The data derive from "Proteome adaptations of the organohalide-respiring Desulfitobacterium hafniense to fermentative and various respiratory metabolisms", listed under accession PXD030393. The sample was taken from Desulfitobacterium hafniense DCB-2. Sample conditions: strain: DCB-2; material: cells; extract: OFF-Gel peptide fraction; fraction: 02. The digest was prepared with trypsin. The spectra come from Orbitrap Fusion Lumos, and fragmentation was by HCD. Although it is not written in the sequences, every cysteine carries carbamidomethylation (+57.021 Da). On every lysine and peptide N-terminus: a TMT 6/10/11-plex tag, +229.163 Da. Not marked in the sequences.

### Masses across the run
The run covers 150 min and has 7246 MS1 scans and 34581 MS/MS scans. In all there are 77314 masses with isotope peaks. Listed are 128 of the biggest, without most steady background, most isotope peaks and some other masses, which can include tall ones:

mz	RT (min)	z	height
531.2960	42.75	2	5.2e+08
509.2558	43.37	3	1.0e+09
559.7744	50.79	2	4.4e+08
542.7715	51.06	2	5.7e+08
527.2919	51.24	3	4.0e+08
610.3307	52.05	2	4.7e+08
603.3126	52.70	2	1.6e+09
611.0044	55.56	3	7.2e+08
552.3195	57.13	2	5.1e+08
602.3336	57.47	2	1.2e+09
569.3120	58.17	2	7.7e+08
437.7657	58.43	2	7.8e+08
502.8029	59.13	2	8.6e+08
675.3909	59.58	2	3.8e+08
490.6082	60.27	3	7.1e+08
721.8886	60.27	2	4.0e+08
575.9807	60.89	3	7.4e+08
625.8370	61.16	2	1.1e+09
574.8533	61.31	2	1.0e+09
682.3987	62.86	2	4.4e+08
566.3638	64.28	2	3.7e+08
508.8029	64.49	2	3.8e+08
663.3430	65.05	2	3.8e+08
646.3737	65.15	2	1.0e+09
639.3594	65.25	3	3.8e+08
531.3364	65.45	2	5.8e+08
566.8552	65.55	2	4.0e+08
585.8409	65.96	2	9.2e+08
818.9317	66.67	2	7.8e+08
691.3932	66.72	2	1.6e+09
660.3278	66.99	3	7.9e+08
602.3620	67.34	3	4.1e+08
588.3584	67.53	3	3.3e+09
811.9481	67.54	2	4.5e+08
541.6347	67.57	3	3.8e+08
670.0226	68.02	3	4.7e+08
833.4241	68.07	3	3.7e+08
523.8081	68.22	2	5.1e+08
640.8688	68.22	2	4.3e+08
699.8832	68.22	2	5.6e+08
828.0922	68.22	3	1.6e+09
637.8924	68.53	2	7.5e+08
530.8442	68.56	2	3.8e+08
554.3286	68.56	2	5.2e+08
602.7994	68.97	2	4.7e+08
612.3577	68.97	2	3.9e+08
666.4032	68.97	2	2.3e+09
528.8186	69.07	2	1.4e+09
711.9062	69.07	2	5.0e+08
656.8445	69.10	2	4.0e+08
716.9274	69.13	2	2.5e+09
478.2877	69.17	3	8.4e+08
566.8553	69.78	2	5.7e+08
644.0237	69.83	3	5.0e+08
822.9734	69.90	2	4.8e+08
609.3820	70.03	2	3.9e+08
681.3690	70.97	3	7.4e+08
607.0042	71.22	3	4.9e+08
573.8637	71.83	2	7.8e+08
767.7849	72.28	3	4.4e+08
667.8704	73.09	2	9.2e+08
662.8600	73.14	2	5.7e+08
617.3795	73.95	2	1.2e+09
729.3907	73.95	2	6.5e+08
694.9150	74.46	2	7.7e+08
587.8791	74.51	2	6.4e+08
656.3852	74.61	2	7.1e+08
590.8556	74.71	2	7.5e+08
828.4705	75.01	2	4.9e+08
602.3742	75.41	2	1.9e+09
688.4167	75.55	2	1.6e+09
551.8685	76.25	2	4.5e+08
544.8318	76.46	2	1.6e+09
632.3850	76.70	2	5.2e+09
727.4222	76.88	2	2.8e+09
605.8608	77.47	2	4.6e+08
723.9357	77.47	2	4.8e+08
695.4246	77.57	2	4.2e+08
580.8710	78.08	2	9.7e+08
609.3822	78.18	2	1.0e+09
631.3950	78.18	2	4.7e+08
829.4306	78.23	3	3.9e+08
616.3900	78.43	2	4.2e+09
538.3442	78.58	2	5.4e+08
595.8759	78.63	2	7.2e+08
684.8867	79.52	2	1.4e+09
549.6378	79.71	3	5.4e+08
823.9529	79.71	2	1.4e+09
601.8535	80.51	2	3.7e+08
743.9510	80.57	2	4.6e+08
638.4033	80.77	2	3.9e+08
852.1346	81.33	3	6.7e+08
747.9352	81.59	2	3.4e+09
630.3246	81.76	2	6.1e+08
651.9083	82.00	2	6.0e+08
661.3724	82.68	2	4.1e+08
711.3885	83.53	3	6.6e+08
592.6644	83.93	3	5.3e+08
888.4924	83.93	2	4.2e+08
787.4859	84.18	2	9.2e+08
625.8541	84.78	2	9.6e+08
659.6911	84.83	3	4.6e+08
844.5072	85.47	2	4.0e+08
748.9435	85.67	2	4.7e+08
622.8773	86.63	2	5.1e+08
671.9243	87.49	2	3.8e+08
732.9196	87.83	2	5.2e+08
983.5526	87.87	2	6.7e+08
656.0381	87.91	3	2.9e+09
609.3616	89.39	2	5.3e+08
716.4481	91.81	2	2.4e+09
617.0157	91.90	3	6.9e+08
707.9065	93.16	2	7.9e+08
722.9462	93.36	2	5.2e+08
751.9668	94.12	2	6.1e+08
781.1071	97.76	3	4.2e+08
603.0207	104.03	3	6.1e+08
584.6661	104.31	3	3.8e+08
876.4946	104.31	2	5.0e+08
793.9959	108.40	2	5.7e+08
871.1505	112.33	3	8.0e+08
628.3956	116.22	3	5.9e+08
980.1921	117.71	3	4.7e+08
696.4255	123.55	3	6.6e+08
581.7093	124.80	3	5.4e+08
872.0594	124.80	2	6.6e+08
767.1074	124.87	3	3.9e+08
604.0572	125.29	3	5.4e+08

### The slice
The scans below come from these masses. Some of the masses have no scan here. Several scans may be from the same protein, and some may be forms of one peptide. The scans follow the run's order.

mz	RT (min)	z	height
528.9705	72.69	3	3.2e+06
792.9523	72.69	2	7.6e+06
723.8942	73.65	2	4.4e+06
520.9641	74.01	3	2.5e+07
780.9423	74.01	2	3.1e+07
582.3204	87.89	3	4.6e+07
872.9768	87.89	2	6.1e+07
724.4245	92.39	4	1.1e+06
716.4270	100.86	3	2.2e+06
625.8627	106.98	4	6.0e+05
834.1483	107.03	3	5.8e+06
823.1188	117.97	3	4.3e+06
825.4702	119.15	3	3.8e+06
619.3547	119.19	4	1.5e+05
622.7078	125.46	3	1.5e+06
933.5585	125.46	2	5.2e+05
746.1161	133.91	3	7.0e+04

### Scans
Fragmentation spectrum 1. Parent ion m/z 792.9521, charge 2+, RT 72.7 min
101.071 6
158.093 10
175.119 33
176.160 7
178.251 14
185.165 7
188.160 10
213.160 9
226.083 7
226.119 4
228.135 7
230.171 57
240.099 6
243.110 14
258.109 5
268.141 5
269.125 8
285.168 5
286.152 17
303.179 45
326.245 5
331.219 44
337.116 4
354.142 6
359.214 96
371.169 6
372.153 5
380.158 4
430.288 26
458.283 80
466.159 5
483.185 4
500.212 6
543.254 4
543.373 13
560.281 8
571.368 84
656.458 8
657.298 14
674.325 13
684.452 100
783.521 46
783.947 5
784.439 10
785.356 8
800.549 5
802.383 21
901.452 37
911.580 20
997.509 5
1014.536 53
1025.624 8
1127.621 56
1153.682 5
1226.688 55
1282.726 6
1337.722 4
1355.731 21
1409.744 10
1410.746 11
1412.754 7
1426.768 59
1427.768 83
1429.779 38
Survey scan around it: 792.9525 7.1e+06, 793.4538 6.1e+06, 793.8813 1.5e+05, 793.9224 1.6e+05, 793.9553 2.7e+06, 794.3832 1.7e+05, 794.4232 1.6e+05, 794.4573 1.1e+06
Annotation: Imm-Q = 101.071; y(1)-NH3 = 158.093; y(1) = 175.119; VI-CO internal = 185.165; VI internal = 213.160; VQ internal = 228.135; tag ion = 230.171; QE-H2O internal = 240.099; QN internal = 243.110; QE internal = 258.109; y(2)-H2O = 285.168; y(2)-NH3 = 286.152; y(2) = 303.179; VIL internal = 326.245; a(1) = 331.219; NQE-H2O internal = 354.142; b(1) = 359.214; QNQ internal = 371.169; NQE internal = 372.153; a(2) = 430.288; b(2) = 458.283; QNQE internal = 500.212; y(4)-NH3 = 543.254; a(3) = 543.373; y(4) = 560.281; b(3) = 571.368; a(4) = 656.458; y(5)-NH3 = 657.298; y(5) = 674.325; b(4) = 684.452; b(5) = 783.521; precursor-H2O++ = 783.947; precursor-NH3++ = 784.439; y(6)-NH3 = 785.356; y(6) = 802.383; y(7) = 901.452; b(6) = 911.580; y(8)-NH3 = 997.509; y(8) = 1014.536; b(7) = 1025.624; y(9) = 1127.621; b(8) = 1153.682; y(10) = 1226.688; b(9) = 1282.726
Putative IDs:
* EVILVQNQEQR: almost certain

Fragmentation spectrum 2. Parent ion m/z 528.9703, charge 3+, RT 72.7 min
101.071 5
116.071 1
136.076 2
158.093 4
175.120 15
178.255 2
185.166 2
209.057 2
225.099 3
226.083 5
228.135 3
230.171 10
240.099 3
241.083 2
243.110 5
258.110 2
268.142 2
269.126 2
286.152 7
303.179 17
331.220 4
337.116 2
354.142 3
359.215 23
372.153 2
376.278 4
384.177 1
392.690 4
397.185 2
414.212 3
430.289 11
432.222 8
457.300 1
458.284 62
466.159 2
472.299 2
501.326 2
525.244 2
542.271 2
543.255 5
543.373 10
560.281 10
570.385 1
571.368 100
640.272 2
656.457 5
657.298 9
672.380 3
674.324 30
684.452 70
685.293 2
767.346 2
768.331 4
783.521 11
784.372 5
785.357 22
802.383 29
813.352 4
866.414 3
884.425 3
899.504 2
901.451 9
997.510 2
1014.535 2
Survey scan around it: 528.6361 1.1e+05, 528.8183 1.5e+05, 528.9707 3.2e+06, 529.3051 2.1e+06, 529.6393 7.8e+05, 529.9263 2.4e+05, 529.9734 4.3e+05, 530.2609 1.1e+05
The same neutral mass as scan 1, at another charge and at about the same time. Shared peaks include scan 1's b(5), y(1), y(2), y(4), y(5), y(6), y(7) and y(8).
Annotation: Imm-Q = 101.071; y(1)-NH3 = 158.093; y(1) = 175.120; VQ internal = 228.135; tag ion = 230.171; QE-H2O internal = 240.099; QN internal = 243.110; QE internal = 258.110; y(2)-NH3 = 286.152; y(2) = 303.179; a(1) = 331.220; NQE-H2O internal = 354.142; b(1) = 359.215; NQE internal = 372.153; y(6)-H2O++ = 392.690; y(3)-H2O = 414.212; a(2) = 430.289; y(3) = 432.222; b(2) = 458.284; y(4)-H2O = 542.271; y(4)-NH3 = 543.255; a(3) = 543.373; y(4) = 560.281; b(3) = 571.368; a(4) = 656.457; y(5)-NH3 = 657.298; y(5) = 674.324; b(4) = 684.452; b(5) = 783.521; y(6)-H2O = 784.372; y(6)-NH3 = 785.357; y(6) = 802.383; y(7)-NH3 = 884.425; y(7) = 901.451; y(8)-NH3 = 997.510; y(8) = 1014.535
Putative IDs:
* EVILVQNQEQR: almost certain

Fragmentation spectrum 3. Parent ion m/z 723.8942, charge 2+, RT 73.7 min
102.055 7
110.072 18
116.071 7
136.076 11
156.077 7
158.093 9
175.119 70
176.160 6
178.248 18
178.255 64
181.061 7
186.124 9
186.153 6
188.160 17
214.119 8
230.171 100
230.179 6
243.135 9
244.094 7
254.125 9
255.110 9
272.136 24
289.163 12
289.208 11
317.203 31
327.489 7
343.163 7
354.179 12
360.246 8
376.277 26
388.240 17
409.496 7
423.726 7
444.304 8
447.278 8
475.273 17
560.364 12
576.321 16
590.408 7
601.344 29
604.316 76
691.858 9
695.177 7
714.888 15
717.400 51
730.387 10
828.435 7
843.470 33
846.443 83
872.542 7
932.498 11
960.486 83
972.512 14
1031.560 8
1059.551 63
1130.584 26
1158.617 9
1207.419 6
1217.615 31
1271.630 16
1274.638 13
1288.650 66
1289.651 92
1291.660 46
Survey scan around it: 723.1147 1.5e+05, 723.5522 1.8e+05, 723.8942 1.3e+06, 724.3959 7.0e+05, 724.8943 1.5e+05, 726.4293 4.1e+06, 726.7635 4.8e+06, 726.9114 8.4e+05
Annotation: Imm-E = 102.055; y(1)-NH3 = 158.093; y(1) = 175.119; NV-CO internal = 186.124; NV internal = 214.119; tag ion = 230.171; EL internal = 243.135; EN internal = 244.094; y(2)-NH3 = 272.136; y(2) = 289.163; a(1) = 289.208; b(1) = 317.203; ENV internal = 343.163; a(2) = 360.246; b(2) = 388.240; a(3) = 447.278; b(3) = 475.273; a(4) = 576.321; y(5) = 601.344; b(4) = 604.316; precursor-H2O++ = 714.888; b(5) = 717.400; y(6) = 730.387; b(6)-H2O = 828.435; y(7) = 843.470; b(6) = 846.443; a(7) = 932.498; b(7) = 960.486; y(8) = 972.512; a(8) = 1031.560; b(8) = 1059.551; y(10) = 1130.584; b(9) = 1158.617
Putative IDs:
* SASELENVVNR: almost certain

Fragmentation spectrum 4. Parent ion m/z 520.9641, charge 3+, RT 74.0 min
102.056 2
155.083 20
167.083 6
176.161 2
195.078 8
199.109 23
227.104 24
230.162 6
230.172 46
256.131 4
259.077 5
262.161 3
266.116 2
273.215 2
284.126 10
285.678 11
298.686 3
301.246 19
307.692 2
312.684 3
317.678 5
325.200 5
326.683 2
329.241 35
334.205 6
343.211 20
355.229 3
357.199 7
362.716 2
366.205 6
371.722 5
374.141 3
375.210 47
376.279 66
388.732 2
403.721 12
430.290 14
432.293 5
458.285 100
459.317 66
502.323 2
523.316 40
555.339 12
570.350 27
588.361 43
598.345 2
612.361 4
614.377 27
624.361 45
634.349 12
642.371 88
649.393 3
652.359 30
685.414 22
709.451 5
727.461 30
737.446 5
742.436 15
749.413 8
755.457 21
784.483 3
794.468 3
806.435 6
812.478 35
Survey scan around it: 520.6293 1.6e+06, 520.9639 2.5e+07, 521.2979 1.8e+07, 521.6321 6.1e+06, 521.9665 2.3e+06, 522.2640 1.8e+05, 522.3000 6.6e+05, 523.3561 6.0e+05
Annotation: Imm-E = 102.056; GP internal = 155.083; EP-CO internal = 199.109; EP internal = 227.104; y(2)-CH4SO++ = 230.162; tag ion = 230.172; y(2)++ = 262.161; GPE-H2O internal = 266.116; GPE internal = 284.126; a(1) = 301.246; y(3)-H2O++ = 317.678; y(3)++ = 326.683; b(1) = 329.241; y(4)-CH4SO++ = 343.211; y(4)-H2O++ = 366.205; y(5)-CH4SO++ = 371.722; PEM(ox) internal = 374.141; y(4)++ = 375.210; y(1) = 376.279; y(5)++ = 403.721; a(2) = 430.290; b(2) = 458.285; y(2)-CH4SO = 459.317; y(2) = 523.316; b(3) = 555.339; y(3)-CH4SO = 588.361; a(4) = 614.377; b(4)-H2O = 624.361; y(3)-H2O = 634.349; b(4) = 642.371; y(3) = 652.359; y(4)-CH4SO = 685.414; a(5) = 727.461; b(5)-H2O = 737.446; y(5)-CH4SO = 742.436; y(4) = 749.413; b(5) = 755.457; a(6) = 784.483; b(6)-H2O = 794.468; y(5) = 806.435; b(6) = 812.478
Putative IDs:
* VEPSLGPEM(ox)K: almost certain

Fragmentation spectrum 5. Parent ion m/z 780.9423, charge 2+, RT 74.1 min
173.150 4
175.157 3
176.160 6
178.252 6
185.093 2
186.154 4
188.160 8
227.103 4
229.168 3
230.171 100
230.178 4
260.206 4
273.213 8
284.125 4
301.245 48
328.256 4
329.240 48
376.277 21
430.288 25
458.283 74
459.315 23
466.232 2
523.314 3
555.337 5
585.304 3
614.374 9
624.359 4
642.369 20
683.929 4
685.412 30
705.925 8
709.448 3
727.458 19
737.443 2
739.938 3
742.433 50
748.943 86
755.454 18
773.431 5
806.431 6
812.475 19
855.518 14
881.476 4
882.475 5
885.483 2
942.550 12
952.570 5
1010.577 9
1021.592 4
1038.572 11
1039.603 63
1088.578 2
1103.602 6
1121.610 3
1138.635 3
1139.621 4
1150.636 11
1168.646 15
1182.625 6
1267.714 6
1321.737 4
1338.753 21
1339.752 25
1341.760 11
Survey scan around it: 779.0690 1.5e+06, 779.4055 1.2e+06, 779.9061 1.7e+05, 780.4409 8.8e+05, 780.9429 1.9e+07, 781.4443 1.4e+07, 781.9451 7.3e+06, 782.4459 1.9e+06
The same neutral mass as scan 4, in a different charge state and at about the same time. The peaks in common include that scan's b(2), b(3), b(4), b(5), b(6), y(1), y(2) and y(5).
Annotation: tag ion = 230.171; GPE internal = 284.125; a(1) = 301.245; b(1) = 329.240; y(1) = 376.277; a(2) = 430.288; b(2) = 458.283; y(2)-CH4SO = 459.315; y(2) = 523.314; b(3) = 555.337; a(4) = 614.374; b(4)-H2O = 624.359; b(4) = 642.369; y(4)-CH4SO = 685.412; a(5) = 727.458; b(5)-H2O = 737.443; y(5)-CH4SO = 742.433; precursor-CH4SO++ = 748.943; b(5) = 755.454; y(5) = 806.431; b(6) = 812.475; y(6)-CH4SO = 855.518; y(7)-CH4SO = 942.550; a(8) = 1010.577; b(8) = 1038.572; y(8)-CH4SO = 1039.603; y(8) = 1103.602; b(9)-CH4SO = 1121.610; y(9)-CH4SO = 1168.646
Putative IDs:
* VEPSLGPEM(ox)K: almost certain

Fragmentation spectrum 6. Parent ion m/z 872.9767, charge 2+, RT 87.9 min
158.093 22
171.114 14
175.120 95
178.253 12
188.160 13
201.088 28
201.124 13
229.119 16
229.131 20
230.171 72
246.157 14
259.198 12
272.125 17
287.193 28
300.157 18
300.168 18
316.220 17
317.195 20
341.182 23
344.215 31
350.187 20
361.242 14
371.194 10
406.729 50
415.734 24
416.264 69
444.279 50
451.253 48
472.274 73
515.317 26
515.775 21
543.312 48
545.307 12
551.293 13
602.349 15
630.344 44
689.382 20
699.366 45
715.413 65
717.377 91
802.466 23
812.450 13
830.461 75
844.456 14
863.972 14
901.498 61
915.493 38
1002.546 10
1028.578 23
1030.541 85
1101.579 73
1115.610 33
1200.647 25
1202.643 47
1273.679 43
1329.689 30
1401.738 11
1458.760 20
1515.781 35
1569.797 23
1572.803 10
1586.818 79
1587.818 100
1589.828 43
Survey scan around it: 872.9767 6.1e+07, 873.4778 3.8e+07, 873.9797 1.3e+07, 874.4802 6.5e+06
Annotation: y(1)-NH3 = 158.093; AV internal = 171.114; y(1) = 175.120; AE internal = 201.088; SL internal = 201.124; VE internal = 229.119; y(2)-NH3 = 229.131; tag ion = 230.171; y(2) = 246.157; a(1) = 259.198; AEA internal = 272.125; b(1) = 287.193; EAV internal = 300.157; y(3)-NH3 = 300.168; a(2) = 316.220; y(3) = 317.195; b(2) = 344.215; AEAV internal = 371.194; y(4) = 416.264; a(3) = 444.279; b(3) = 472.274; a(4) = 515.317; b(4) = 543.312; y(5) = 545.307; a(5) = 602.349; b(5) = 630.344; a(6) = 689.382; b(6)-H2O = 699.366; y(7) = 715.413; b(6) = 717.377; a(7) = 802.466; b(7)-H2O = 812.450; b(7) = 830.461; y(8) = 844.456; precursor-H2O++ = 863.972; b(8) = 901.498; y(9) = 915.493; a(9) = 1002.546; y(10) = 1028.578; b(9) = 1030.541; b(10) = 1101.579; y(11) = 1115.610; b(11) = 1200.647; y(12) = 1202.643; y(13) = 1273.679; b(12) = 1329.689; y(14) = 1401.738; y(15) = 1458.760
Putative IDs:
* GGQASSLAEAVEVAAR: almost certain

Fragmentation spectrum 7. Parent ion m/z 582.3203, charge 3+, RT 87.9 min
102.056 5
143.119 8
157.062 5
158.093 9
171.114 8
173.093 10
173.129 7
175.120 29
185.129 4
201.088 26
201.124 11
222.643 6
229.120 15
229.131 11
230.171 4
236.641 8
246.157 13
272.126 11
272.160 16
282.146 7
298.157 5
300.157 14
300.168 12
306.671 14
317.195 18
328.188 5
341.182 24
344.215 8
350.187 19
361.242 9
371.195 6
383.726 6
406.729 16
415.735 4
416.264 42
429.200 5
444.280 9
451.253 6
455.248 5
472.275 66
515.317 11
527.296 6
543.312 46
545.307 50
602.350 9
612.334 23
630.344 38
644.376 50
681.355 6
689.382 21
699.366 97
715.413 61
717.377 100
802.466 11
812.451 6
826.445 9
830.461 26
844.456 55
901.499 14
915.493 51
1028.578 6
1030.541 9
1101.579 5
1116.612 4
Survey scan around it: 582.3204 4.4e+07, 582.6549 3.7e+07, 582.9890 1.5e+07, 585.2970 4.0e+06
Same neutral mass as scan 6, in a different charge state and at about the same time. Shared peaks include that scan's y(2), y(3), y(4), y(5), y(7), y(8), y(9) and y(10).
Annotation: Imm-E = 102.056; AV-CO internal = 143.119; y(1)-NH3 = 158.093; AV internal = 171.114; AE-CO internal = 173.093; SL-CO internal = 173.129; y(1) = 175.120; LA internal = 185.129; AE internal = 201.088; SL internal = 201.124; VE internal = 229.120; y(2)-NH3 = 229.131; tag ion = 230.171; y(2) = 246.157; AEA internal = 272.126; SLA internal = 272.160; EAV-H2O internal = 282.146; EAV internal = 300.157; y(3)-NH3 = 300.168; y(3) = 317.195; VEV internal = 328.188; b(2) = 344.215; AEAV internal = 371.195; y(4) = 416.264; EAVE internal = 429.200; a(3) = 444.280; b(3)-NH3 = 455.248; b(3) = 472.275; a(4) = 515.317; y(5)-H2O = 527.296; b(4) = 543.312; y(5) = 545.307; a(5) = 602.350; b(5)-H2O = 612.334; b(5) = 630.344; y(6) = 644.376; a(6) = 689.382; b(6)-H2O = 699.366; y(7) = 715.413; b(6) = 717.377; a(7) = 802.466; b(7)-H2O = 812.451; y(8)-H2O = 826.445; b(7) = 830.461; y(8) = 844.456; b(8) = 901.499; y(9) = 915.493; y(10) = 1028.578; b(9) = 1030.541; b(10) = 1101.579
Putative IDs:
* GGQASSLAEAVEVAAR: almost certain

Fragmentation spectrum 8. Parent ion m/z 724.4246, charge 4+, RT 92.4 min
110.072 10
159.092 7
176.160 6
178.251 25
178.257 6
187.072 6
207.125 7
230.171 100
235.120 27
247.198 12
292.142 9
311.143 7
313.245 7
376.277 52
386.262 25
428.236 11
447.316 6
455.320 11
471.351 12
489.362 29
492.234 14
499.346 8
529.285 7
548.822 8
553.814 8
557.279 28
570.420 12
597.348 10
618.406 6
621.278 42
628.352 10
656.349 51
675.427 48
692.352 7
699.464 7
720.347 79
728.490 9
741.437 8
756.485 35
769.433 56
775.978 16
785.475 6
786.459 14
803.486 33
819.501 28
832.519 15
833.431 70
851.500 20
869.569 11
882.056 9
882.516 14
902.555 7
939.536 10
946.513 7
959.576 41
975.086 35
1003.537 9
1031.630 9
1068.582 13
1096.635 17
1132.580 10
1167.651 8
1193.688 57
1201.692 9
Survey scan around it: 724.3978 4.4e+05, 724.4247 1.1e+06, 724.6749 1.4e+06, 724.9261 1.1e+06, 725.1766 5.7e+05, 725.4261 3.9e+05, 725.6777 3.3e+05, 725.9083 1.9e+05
Annotation: Imm-H = 110.072; GE internal = 187.072; PH-CO internal = 207.125; tag ion = 230.171; PH internal = 235.120; PHG internal = 292.142; y(1) = 376.277; b(2)-CH4SO = 428.236; KP internal = 455.320; y(2)-H2O = 471.351; y(2) = 489.362; b(2) = 492.234; y(8)++ = 548.822; b(3)-CH4SO = 557.279; VIK internal = 570.420; y(9)++ = 597.348; y(3) = 618.406; b(3) = 621.278; b(4)-CH4SO = 656.349; y(4) = 675.427; a(4) = 692.352; EVIK internal = 699.464; b(4) = 720.347; b(5)-CH4SO = 769.433; y(10)++ = 775.978; y(5)-H2O = 785.475; y(5)-NH3 = 786.459; y(5) = 803.486; y(11)++ = 832.519; b(5) = 833.431; b(11)++ = 851.500; y(12)++ = 882.056; b(6)-CH4SO = 882.516; y(6) = 902.555; b(7)-CH4SO = 939.536; b(6) = 946.513; y(7) = 959.576; y(14)++ = 975.086; b(7) = 1003.537; y(15)++ = 1031.630; b(8)-CH4SO = 1068.582; y(8) = 1096.635; b(8) = 1132.580; b(9)-CH4SO = 1167.651; y(9) = 1193.688
Putative IDs:
* M(ox)DEVLIGEVIKPHGVQGEIK: almost certain

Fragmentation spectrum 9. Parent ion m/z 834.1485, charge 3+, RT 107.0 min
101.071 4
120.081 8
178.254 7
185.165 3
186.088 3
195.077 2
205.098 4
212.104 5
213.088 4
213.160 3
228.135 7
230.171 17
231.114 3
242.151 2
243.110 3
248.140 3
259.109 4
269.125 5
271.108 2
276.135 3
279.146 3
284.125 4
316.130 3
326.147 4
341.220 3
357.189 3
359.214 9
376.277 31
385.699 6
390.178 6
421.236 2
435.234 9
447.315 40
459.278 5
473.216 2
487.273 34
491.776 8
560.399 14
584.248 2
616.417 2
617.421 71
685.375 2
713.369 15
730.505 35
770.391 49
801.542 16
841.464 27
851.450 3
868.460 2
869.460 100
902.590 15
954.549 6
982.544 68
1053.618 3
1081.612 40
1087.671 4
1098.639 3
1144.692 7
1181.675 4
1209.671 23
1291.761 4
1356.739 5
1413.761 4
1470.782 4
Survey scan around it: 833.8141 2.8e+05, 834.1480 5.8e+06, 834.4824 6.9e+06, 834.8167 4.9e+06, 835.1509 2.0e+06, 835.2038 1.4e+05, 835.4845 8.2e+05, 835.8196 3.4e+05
Annotation: Imm-Q = 101.071; Imm-F = 120.081; VI-CO internal = 185.165; GQ internal = 186.088; FG internal = 205.098; VI internal = 213.160; VQ internal = 228.135; tag ion = 230.171; AIG internal = 242.151; GGQ internal = 243.110; QF-CO internal = 248.140; QF internal = 276.135; PEG internal = 284.125; IVQ internal = 341.220; b(1) = 359.214; y(1) = 376.277; QFGG internal = 390.178; y(2) = 447.315; a(2) = 459.278; b(2) = 487.273; y(3) = 560.399; y(4) = 617.421; a(4) = 685.375; b(4) = 713.369; y(5) = 730.505; b(5) = 770.391; y(6) = 801.542; a(6) = 841.464; b(6)-H2O = 851.450; b(6) = 869.460; y(7) = 902.590; a(7) = 954.549; b(7) = 982.544; a(8) = 1053.618; b(8) = 1081.612; y(9) = 1087.671; y(10) = 1144.692; a(9) = 1181.675; b(9) = 1209.671; y(11) = 1291.761; b(10) = 1356.739; b(11) = 1413.761; b(12) = 1470.782
Putative IDs:
* EQPEGVIVQFGGQTAIGLAK: almost certain

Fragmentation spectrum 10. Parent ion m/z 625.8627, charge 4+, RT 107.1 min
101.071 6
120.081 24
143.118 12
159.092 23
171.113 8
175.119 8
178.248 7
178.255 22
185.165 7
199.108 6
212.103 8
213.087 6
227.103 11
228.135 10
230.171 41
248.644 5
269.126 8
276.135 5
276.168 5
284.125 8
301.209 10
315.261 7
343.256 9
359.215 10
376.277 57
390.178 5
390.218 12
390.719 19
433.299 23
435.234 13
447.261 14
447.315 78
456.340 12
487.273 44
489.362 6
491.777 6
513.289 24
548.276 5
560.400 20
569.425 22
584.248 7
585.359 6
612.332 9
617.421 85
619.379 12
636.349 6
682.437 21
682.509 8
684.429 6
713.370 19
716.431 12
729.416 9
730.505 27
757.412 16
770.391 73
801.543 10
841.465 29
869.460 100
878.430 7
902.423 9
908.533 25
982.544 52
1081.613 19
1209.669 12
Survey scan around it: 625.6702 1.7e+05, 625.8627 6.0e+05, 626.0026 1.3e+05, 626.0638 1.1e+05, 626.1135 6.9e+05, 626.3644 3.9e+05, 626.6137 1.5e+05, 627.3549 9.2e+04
The same neutral mass as scan 9, in a different charge state and at about the same time. Recurring here: scan 9's b(8), b(9), y(1), y(2), y(3), y(4), y(5) and y(6).
Annotation: Imm-Q = 101.071; Imm-F = 120.081; IG-CO internal = 143.118; IG internal = 171.113; PE-CO internal = 199.108; PE internal = 227.103; VQ internal = 228.135; tag ion = 230.171; QF internal = 276.135; PEG internal = 284.125; b(1) = 359.215; y(1) = 376.277; QFGG internal = 390.178; y(2) = 447.315; b(2) = 487.273; y(3) = 560.400; y(4) = 617.421; b(4) = 713.370; y(5) = 730.505; b(5) = 770.391; y(6) = 801.543; a(6) = 841.465; b(6) = 869.460; b(7) = 982.544; b(8) = 1081.613; b(9) = 1209.669
Putative IDs:
* EQPEGVIVQFGGQTAIGLAK: almost certain

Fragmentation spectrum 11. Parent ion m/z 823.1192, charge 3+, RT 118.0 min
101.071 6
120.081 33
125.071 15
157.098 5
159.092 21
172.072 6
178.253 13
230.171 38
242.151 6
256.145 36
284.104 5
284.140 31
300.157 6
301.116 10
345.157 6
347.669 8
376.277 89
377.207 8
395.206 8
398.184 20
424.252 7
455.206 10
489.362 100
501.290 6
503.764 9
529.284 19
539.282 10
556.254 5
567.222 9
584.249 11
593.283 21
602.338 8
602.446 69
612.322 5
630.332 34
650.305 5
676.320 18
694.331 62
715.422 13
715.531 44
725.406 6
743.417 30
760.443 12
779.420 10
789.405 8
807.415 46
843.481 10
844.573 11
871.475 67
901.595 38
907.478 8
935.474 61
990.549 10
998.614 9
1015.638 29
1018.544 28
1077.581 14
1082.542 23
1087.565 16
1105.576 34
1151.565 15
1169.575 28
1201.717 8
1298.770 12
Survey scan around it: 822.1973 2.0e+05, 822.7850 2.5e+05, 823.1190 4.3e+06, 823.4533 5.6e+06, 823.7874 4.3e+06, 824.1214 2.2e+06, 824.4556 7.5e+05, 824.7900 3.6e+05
Annotation: Imm-Q = 101.071; Imm-F = 120.081; Imm-W = 159.092; NG internal = 172.072; tag ion = 230.171; LQ internal = 242.151; PW-CO internal = 256.145; PW internal = 284.140; GEL internal = 300.157; NGE internal = 301.116; y(1) = 376.277; b(1) = 377.207; PWN internal = 398.184; PWNG internal = 455.206; y(2) = 489.362; b(3)-CH4SO = 529.284; PWNGE internal = 584.249; b(3) = 593.283; y(3) = 602.446; b(4)-CH4SO = 630.332; b(4)-H2O = 676.320; b(4) = 694.331; y(4) = 715.531; b(5)-CH4SO = 743.417; a(5) = 779.420; b(5)-H2O = 789.405; b(5) = 807.415; y(5) = 844.573; b(6)-CH4SO = 871.475; y(6) = 901.595; a(6) = 907.478; b(6) = 935.474; y(7)-NH3 = 998.614; y(7) = 1015.638; b(7)-CH4SO = 1018.544; b(7) = 1082.542; b(8)-CH4SO = 1105.576; b(8)-H2O = 1151.565; b(8) = 1169.575; y(8) = 1201.717; y(9) = 1298.770
Putative IDs:
* M(ox)SETLQFSPWNGELLLK: almost certain

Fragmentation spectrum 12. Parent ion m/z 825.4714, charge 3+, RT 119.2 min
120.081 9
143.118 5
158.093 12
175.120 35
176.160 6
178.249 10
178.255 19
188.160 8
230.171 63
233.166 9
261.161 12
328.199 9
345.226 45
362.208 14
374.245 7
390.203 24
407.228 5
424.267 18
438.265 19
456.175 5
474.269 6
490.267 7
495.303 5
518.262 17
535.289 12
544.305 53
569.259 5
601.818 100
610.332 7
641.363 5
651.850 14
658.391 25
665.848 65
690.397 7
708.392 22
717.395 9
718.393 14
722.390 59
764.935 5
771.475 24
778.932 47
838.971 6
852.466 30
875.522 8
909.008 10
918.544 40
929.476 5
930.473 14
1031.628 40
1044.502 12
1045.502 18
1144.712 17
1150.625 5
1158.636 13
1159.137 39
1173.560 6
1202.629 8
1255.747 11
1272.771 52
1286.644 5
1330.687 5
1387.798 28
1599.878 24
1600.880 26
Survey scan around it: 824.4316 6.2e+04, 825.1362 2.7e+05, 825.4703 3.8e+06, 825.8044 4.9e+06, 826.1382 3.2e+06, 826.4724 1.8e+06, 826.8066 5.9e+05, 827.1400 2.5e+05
Annotation: Imm-F = 120.081; y(1)-NH3 = 158.093; y(1) = 175.120; tag ion = 230.171; LF-CO internal = 233.166; LF internal = 261.161; y(3)-NH3 = 328.199; y(3) = 345.226; a(1) = 362.208; LLF internal = 374.245; b(1) = 390.203; b(3)++ = 438.265; PDDQ internal = 456.175; y(4) = 474.269; a(2) = 490.267; b(2) = 518.262; b(5)++ = 544.305; PDDQL internal = 569.259; b(6)++ = 601.818; y(6)-NH3 = 641.363; y(6) = 658.391; b(7)++ = 665.848; b(8)++ = 722.390; y(7) = 771.475; b(9)++ = 778.932; b(10)++ = 852.466; b(3) = 875.522; b(11)++ = 909.008; y(8) = 918.544; y(9) = 1031.628; y(10) = 1144.712; b(6) = 1202.629; y(11)-NH3 = 1255.747; y(11) = 1272.771; b(7) = 1330.687; y(12) = 1387.798; y(14) = 1599.878; y(14) 13C = 1600.880
Putative IDs:
* CQKPDDQLLFILAEGLR: almost certain

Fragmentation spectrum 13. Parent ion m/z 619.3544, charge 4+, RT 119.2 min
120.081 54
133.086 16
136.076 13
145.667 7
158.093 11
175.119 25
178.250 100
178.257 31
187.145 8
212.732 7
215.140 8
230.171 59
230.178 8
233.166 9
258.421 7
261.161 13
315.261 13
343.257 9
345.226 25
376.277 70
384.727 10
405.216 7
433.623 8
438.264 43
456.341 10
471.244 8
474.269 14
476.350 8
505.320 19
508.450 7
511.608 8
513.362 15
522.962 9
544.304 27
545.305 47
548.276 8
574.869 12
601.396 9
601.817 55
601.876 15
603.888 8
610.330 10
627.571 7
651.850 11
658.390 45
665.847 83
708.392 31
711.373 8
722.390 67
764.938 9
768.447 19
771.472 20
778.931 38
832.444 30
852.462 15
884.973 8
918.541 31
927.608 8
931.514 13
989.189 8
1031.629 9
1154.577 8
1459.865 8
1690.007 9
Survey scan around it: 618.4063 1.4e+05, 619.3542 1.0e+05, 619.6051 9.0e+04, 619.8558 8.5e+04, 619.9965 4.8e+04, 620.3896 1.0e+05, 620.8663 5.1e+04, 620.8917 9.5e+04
The same neutral mass as scan 12, at another charge and at about the same time. The peaks in common include scan 12's b(10)++, y(1), y(3), y(4), y(6), y(7), y(8) and y(9).
Annotation: Imm-F = 120.081; y(1)-NH3 = 158.093; y(1) = 175.119; tag ion = 230.171; LF-CO internal = 233.166; LF internal = 261.161; y(3) = 345.226; b(3)++ = 438.264; y(4) = 474.269; b(5)++ = 544.304; y(5) = 545.305; b(6)++ = 601.817; y(6) = 658.390; b(7)++ = 665.847; b(8)++ = 722.390; y(7) = 771.472; b(9)++ = 778.931; b(10)++ = 852.462; y(8) = 918.541; y(9) = 1031.629
Putative IDs:
* CQKPDDQLLFILAEGLR: almost certain

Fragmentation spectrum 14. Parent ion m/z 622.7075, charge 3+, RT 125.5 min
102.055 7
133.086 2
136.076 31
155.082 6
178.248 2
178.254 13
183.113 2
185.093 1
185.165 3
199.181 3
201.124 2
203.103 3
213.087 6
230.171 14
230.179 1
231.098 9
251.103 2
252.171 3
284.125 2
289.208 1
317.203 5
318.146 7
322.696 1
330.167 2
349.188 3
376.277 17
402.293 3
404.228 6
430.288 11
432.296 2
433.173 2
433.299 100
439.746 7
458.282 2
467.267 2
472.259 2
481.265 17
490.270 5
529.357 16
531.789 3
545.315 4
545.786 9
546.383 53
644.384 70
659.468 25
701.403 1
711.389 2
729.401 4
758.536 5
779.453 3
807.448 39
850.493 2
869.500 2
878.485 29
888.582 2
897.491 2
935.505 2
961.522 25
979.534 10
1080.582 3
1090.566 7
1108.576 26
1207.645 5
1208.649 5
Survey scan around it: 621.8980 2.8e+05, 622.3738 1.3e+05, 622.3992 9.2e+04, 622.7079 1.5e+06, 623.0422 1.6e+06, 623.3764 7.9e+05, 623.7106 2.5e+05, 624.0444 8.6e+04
Annotation: Imm-E = 102.055; Imm-Y = 136.076; TE-CO internal = 203.103; TE-H2O internal = 213.087; tag ion = 230.171; TE internal = 231.098; a(1) = 289.208; b(1) = 317.203; TEV internal = 330.167; y(1) = 376.277; a(2) = 402.293; b(2) = 430.288; y(2) = 433.299; b(3) = 529.357; y(3) = 546.383; b(4) = 644.384; y(4) = 659.468; y(5) = 758.536; a(5) = 779.453; b(5) = 807.448; a(6) = 850.493; b(6) = 878.485; b(7)-H2O = 961.522; b(7) = 979.534; a(8) = 1080.582; b(8)-H2O = 1090.566; b(8) = 1108.576; b(9) = 1207.645; b(9) 13C = 1208.649
Putative IDs:
* SIVDYATEVILGK: almost certain

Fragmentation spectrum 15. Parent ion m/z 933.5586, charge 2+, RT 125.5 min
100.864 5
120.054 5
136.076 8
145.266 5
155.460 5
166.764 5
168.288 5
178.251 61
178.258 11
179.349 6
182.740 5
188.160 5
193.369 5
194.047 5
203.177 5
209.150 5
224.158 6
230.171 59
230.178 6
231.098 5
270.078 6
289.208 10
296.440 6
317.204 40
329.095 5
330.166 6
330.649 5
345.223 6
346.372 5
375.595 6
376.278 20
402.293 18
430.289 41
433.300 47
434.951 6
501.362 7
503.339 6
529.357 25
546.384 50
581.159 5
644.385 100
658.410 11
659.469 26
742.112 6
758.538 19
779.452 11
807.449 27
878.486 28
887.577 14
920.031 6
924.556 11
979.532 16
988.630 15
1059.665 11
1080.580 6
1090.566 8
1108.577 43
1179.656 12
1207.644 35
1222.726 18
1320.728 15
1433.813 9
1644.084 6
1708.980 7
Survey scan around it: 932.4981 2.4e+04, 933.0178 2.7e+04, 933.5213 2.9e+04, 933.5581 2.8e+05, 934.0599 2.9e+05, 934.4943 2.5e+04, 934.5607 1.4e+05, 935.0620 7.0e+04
The same neutral mass as scan 14, in a different charge state and at about the same time. Shared peaks include that scan's b(7), b(8), b(9), y(1), y(2), y(3), y(4) and y(5).
Annotation: Imm-Y = 136.076; tag ion = 230.171; TE internal = 231.098; a(1) = 289.208; b(1) = 317.204; TEV internal = 330.166; y(1) = 376.278; a(2) = 402.293; b(2) = 430.289; y(2) = 433.300; a(3) = 501.362; b(3) = 529.357; y(3) = 546.384; b(4) = 644.385; y(4) = 659.469; y(5) = 758.538; a(5) = 779.452; b(5) = 807.449; b(6) = 878.486; y(6) = 887.577; precursor-H2O++ = 924.556; b(7) = 979.532; y(7) = 988.630; y(8) = 1059.665; a(8) = 1080.580; b(8)-H2O = 1090.566; b(8) = 1108.577; a(9) = 1179.656; b(9) = 1207.644; y(9) = 1222.726; b(10) = 1320.728; b(11) = 1433.813
Putative IDs:
* SIVDYATEVILGK: almost certain

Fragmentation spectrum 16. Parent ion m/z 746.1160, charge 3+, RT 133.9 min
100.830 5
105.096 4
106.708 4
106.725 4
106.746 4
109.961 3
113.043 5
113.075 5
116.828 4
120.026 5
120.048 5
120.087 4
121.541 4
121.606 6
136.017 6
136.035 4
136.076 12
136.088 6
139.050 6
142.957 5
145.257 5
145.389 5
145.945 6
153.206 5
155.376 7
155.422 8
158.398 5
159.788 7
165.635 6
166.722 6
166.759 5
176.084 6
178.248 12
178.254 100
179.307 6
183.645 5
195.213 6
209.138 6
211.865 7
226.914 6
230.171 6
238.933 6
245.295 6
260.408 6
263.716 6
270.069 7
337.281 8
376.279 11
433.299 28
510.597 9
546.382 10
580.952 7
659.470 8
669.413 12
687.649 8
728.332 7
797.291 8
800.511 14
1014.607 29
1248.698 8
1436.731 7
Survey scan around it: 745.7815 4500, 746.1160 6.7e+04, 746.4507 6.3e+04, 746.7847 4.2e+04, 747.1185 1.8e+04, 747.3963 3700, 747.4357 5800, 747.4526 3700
Relative to scan 15, this peptide measures about 370.22 Da heavier. Recurring here: that scan's y(1), y(2), y(3) and y(4). Shifted by that mass: that scan's b(2) to 800.511 (b(6) here), b(4) to 1014.607 (b(8) here), b(6) to 1248.698 (b(10) here).
Annotation: Imm-Y = 136.076; tag ion = 230.171; y(1) = 376.279; y(2) = 433.299; y(3) = 546.382; y(4) = 659.470; b(5)-H2O = 669.413; b(6) = 800.511; b(8) = 1014.607; b(10) = 1248.698
Putative IDs:
* VTGLSIVDYATEVILGK: highly likely

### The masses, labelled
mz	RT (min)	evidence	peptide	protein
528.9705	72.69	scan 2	EVILVQNQEQR	rimM
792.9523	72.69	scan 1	EVILVQNQEQR	rimM
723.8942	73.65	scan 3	SASELENVVNR	carB
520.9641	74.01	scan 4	VEPSLGPEM(ox)K	carB
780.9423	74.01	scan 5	VEPSLGPEM(ox)K	carB
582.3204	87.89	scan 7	GGQASSLAEAVEVAAR	carB
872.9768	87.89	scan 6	GGQASSLAEAVEVAAR	carB
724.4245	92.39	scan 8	M(ox)DEVLIGEVIKPHGVQGEIK	rimM
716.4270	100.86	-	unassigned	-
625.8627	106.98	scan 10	EQPEGVIVQFGGQTAIGLAK	carB
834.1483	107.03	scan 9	EQPEGVIVQFGGQTAIGLAK	carB
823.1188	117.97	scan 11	M(ox)SETLQFSPWNGELLLK	carB
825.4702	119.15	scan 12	CQKPDDQLLFILAEGLR	carB
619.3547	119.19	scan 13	CQKPDDQLLFILAEGLR	carB
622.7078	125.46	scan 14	SIVDYATEVILGK	carB
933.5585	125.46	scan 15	SIVDYATEVILGK	carB
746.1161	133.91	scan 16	VTGLSIVDYATEVILGK	carB

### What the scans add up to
- Scans 1, 2 and 8: 2 peptides of Ribosome maturation factor RimM (rimM, B8FRL4). These scans cover residues 1-20 and 36-46 of its 170 residues.
- Scans 3, 4, 5, 6, 7, 9, 10, 11, 12, 13, 14, 15 and 16: 8 peptides of Carbamoyl phosphate synthase large chain (carB, B8FT10). These scans cover residues 430-446, 474-490, 631-650, 690-705, 728-738, 853-869 and 902-911 of its 1065 residues.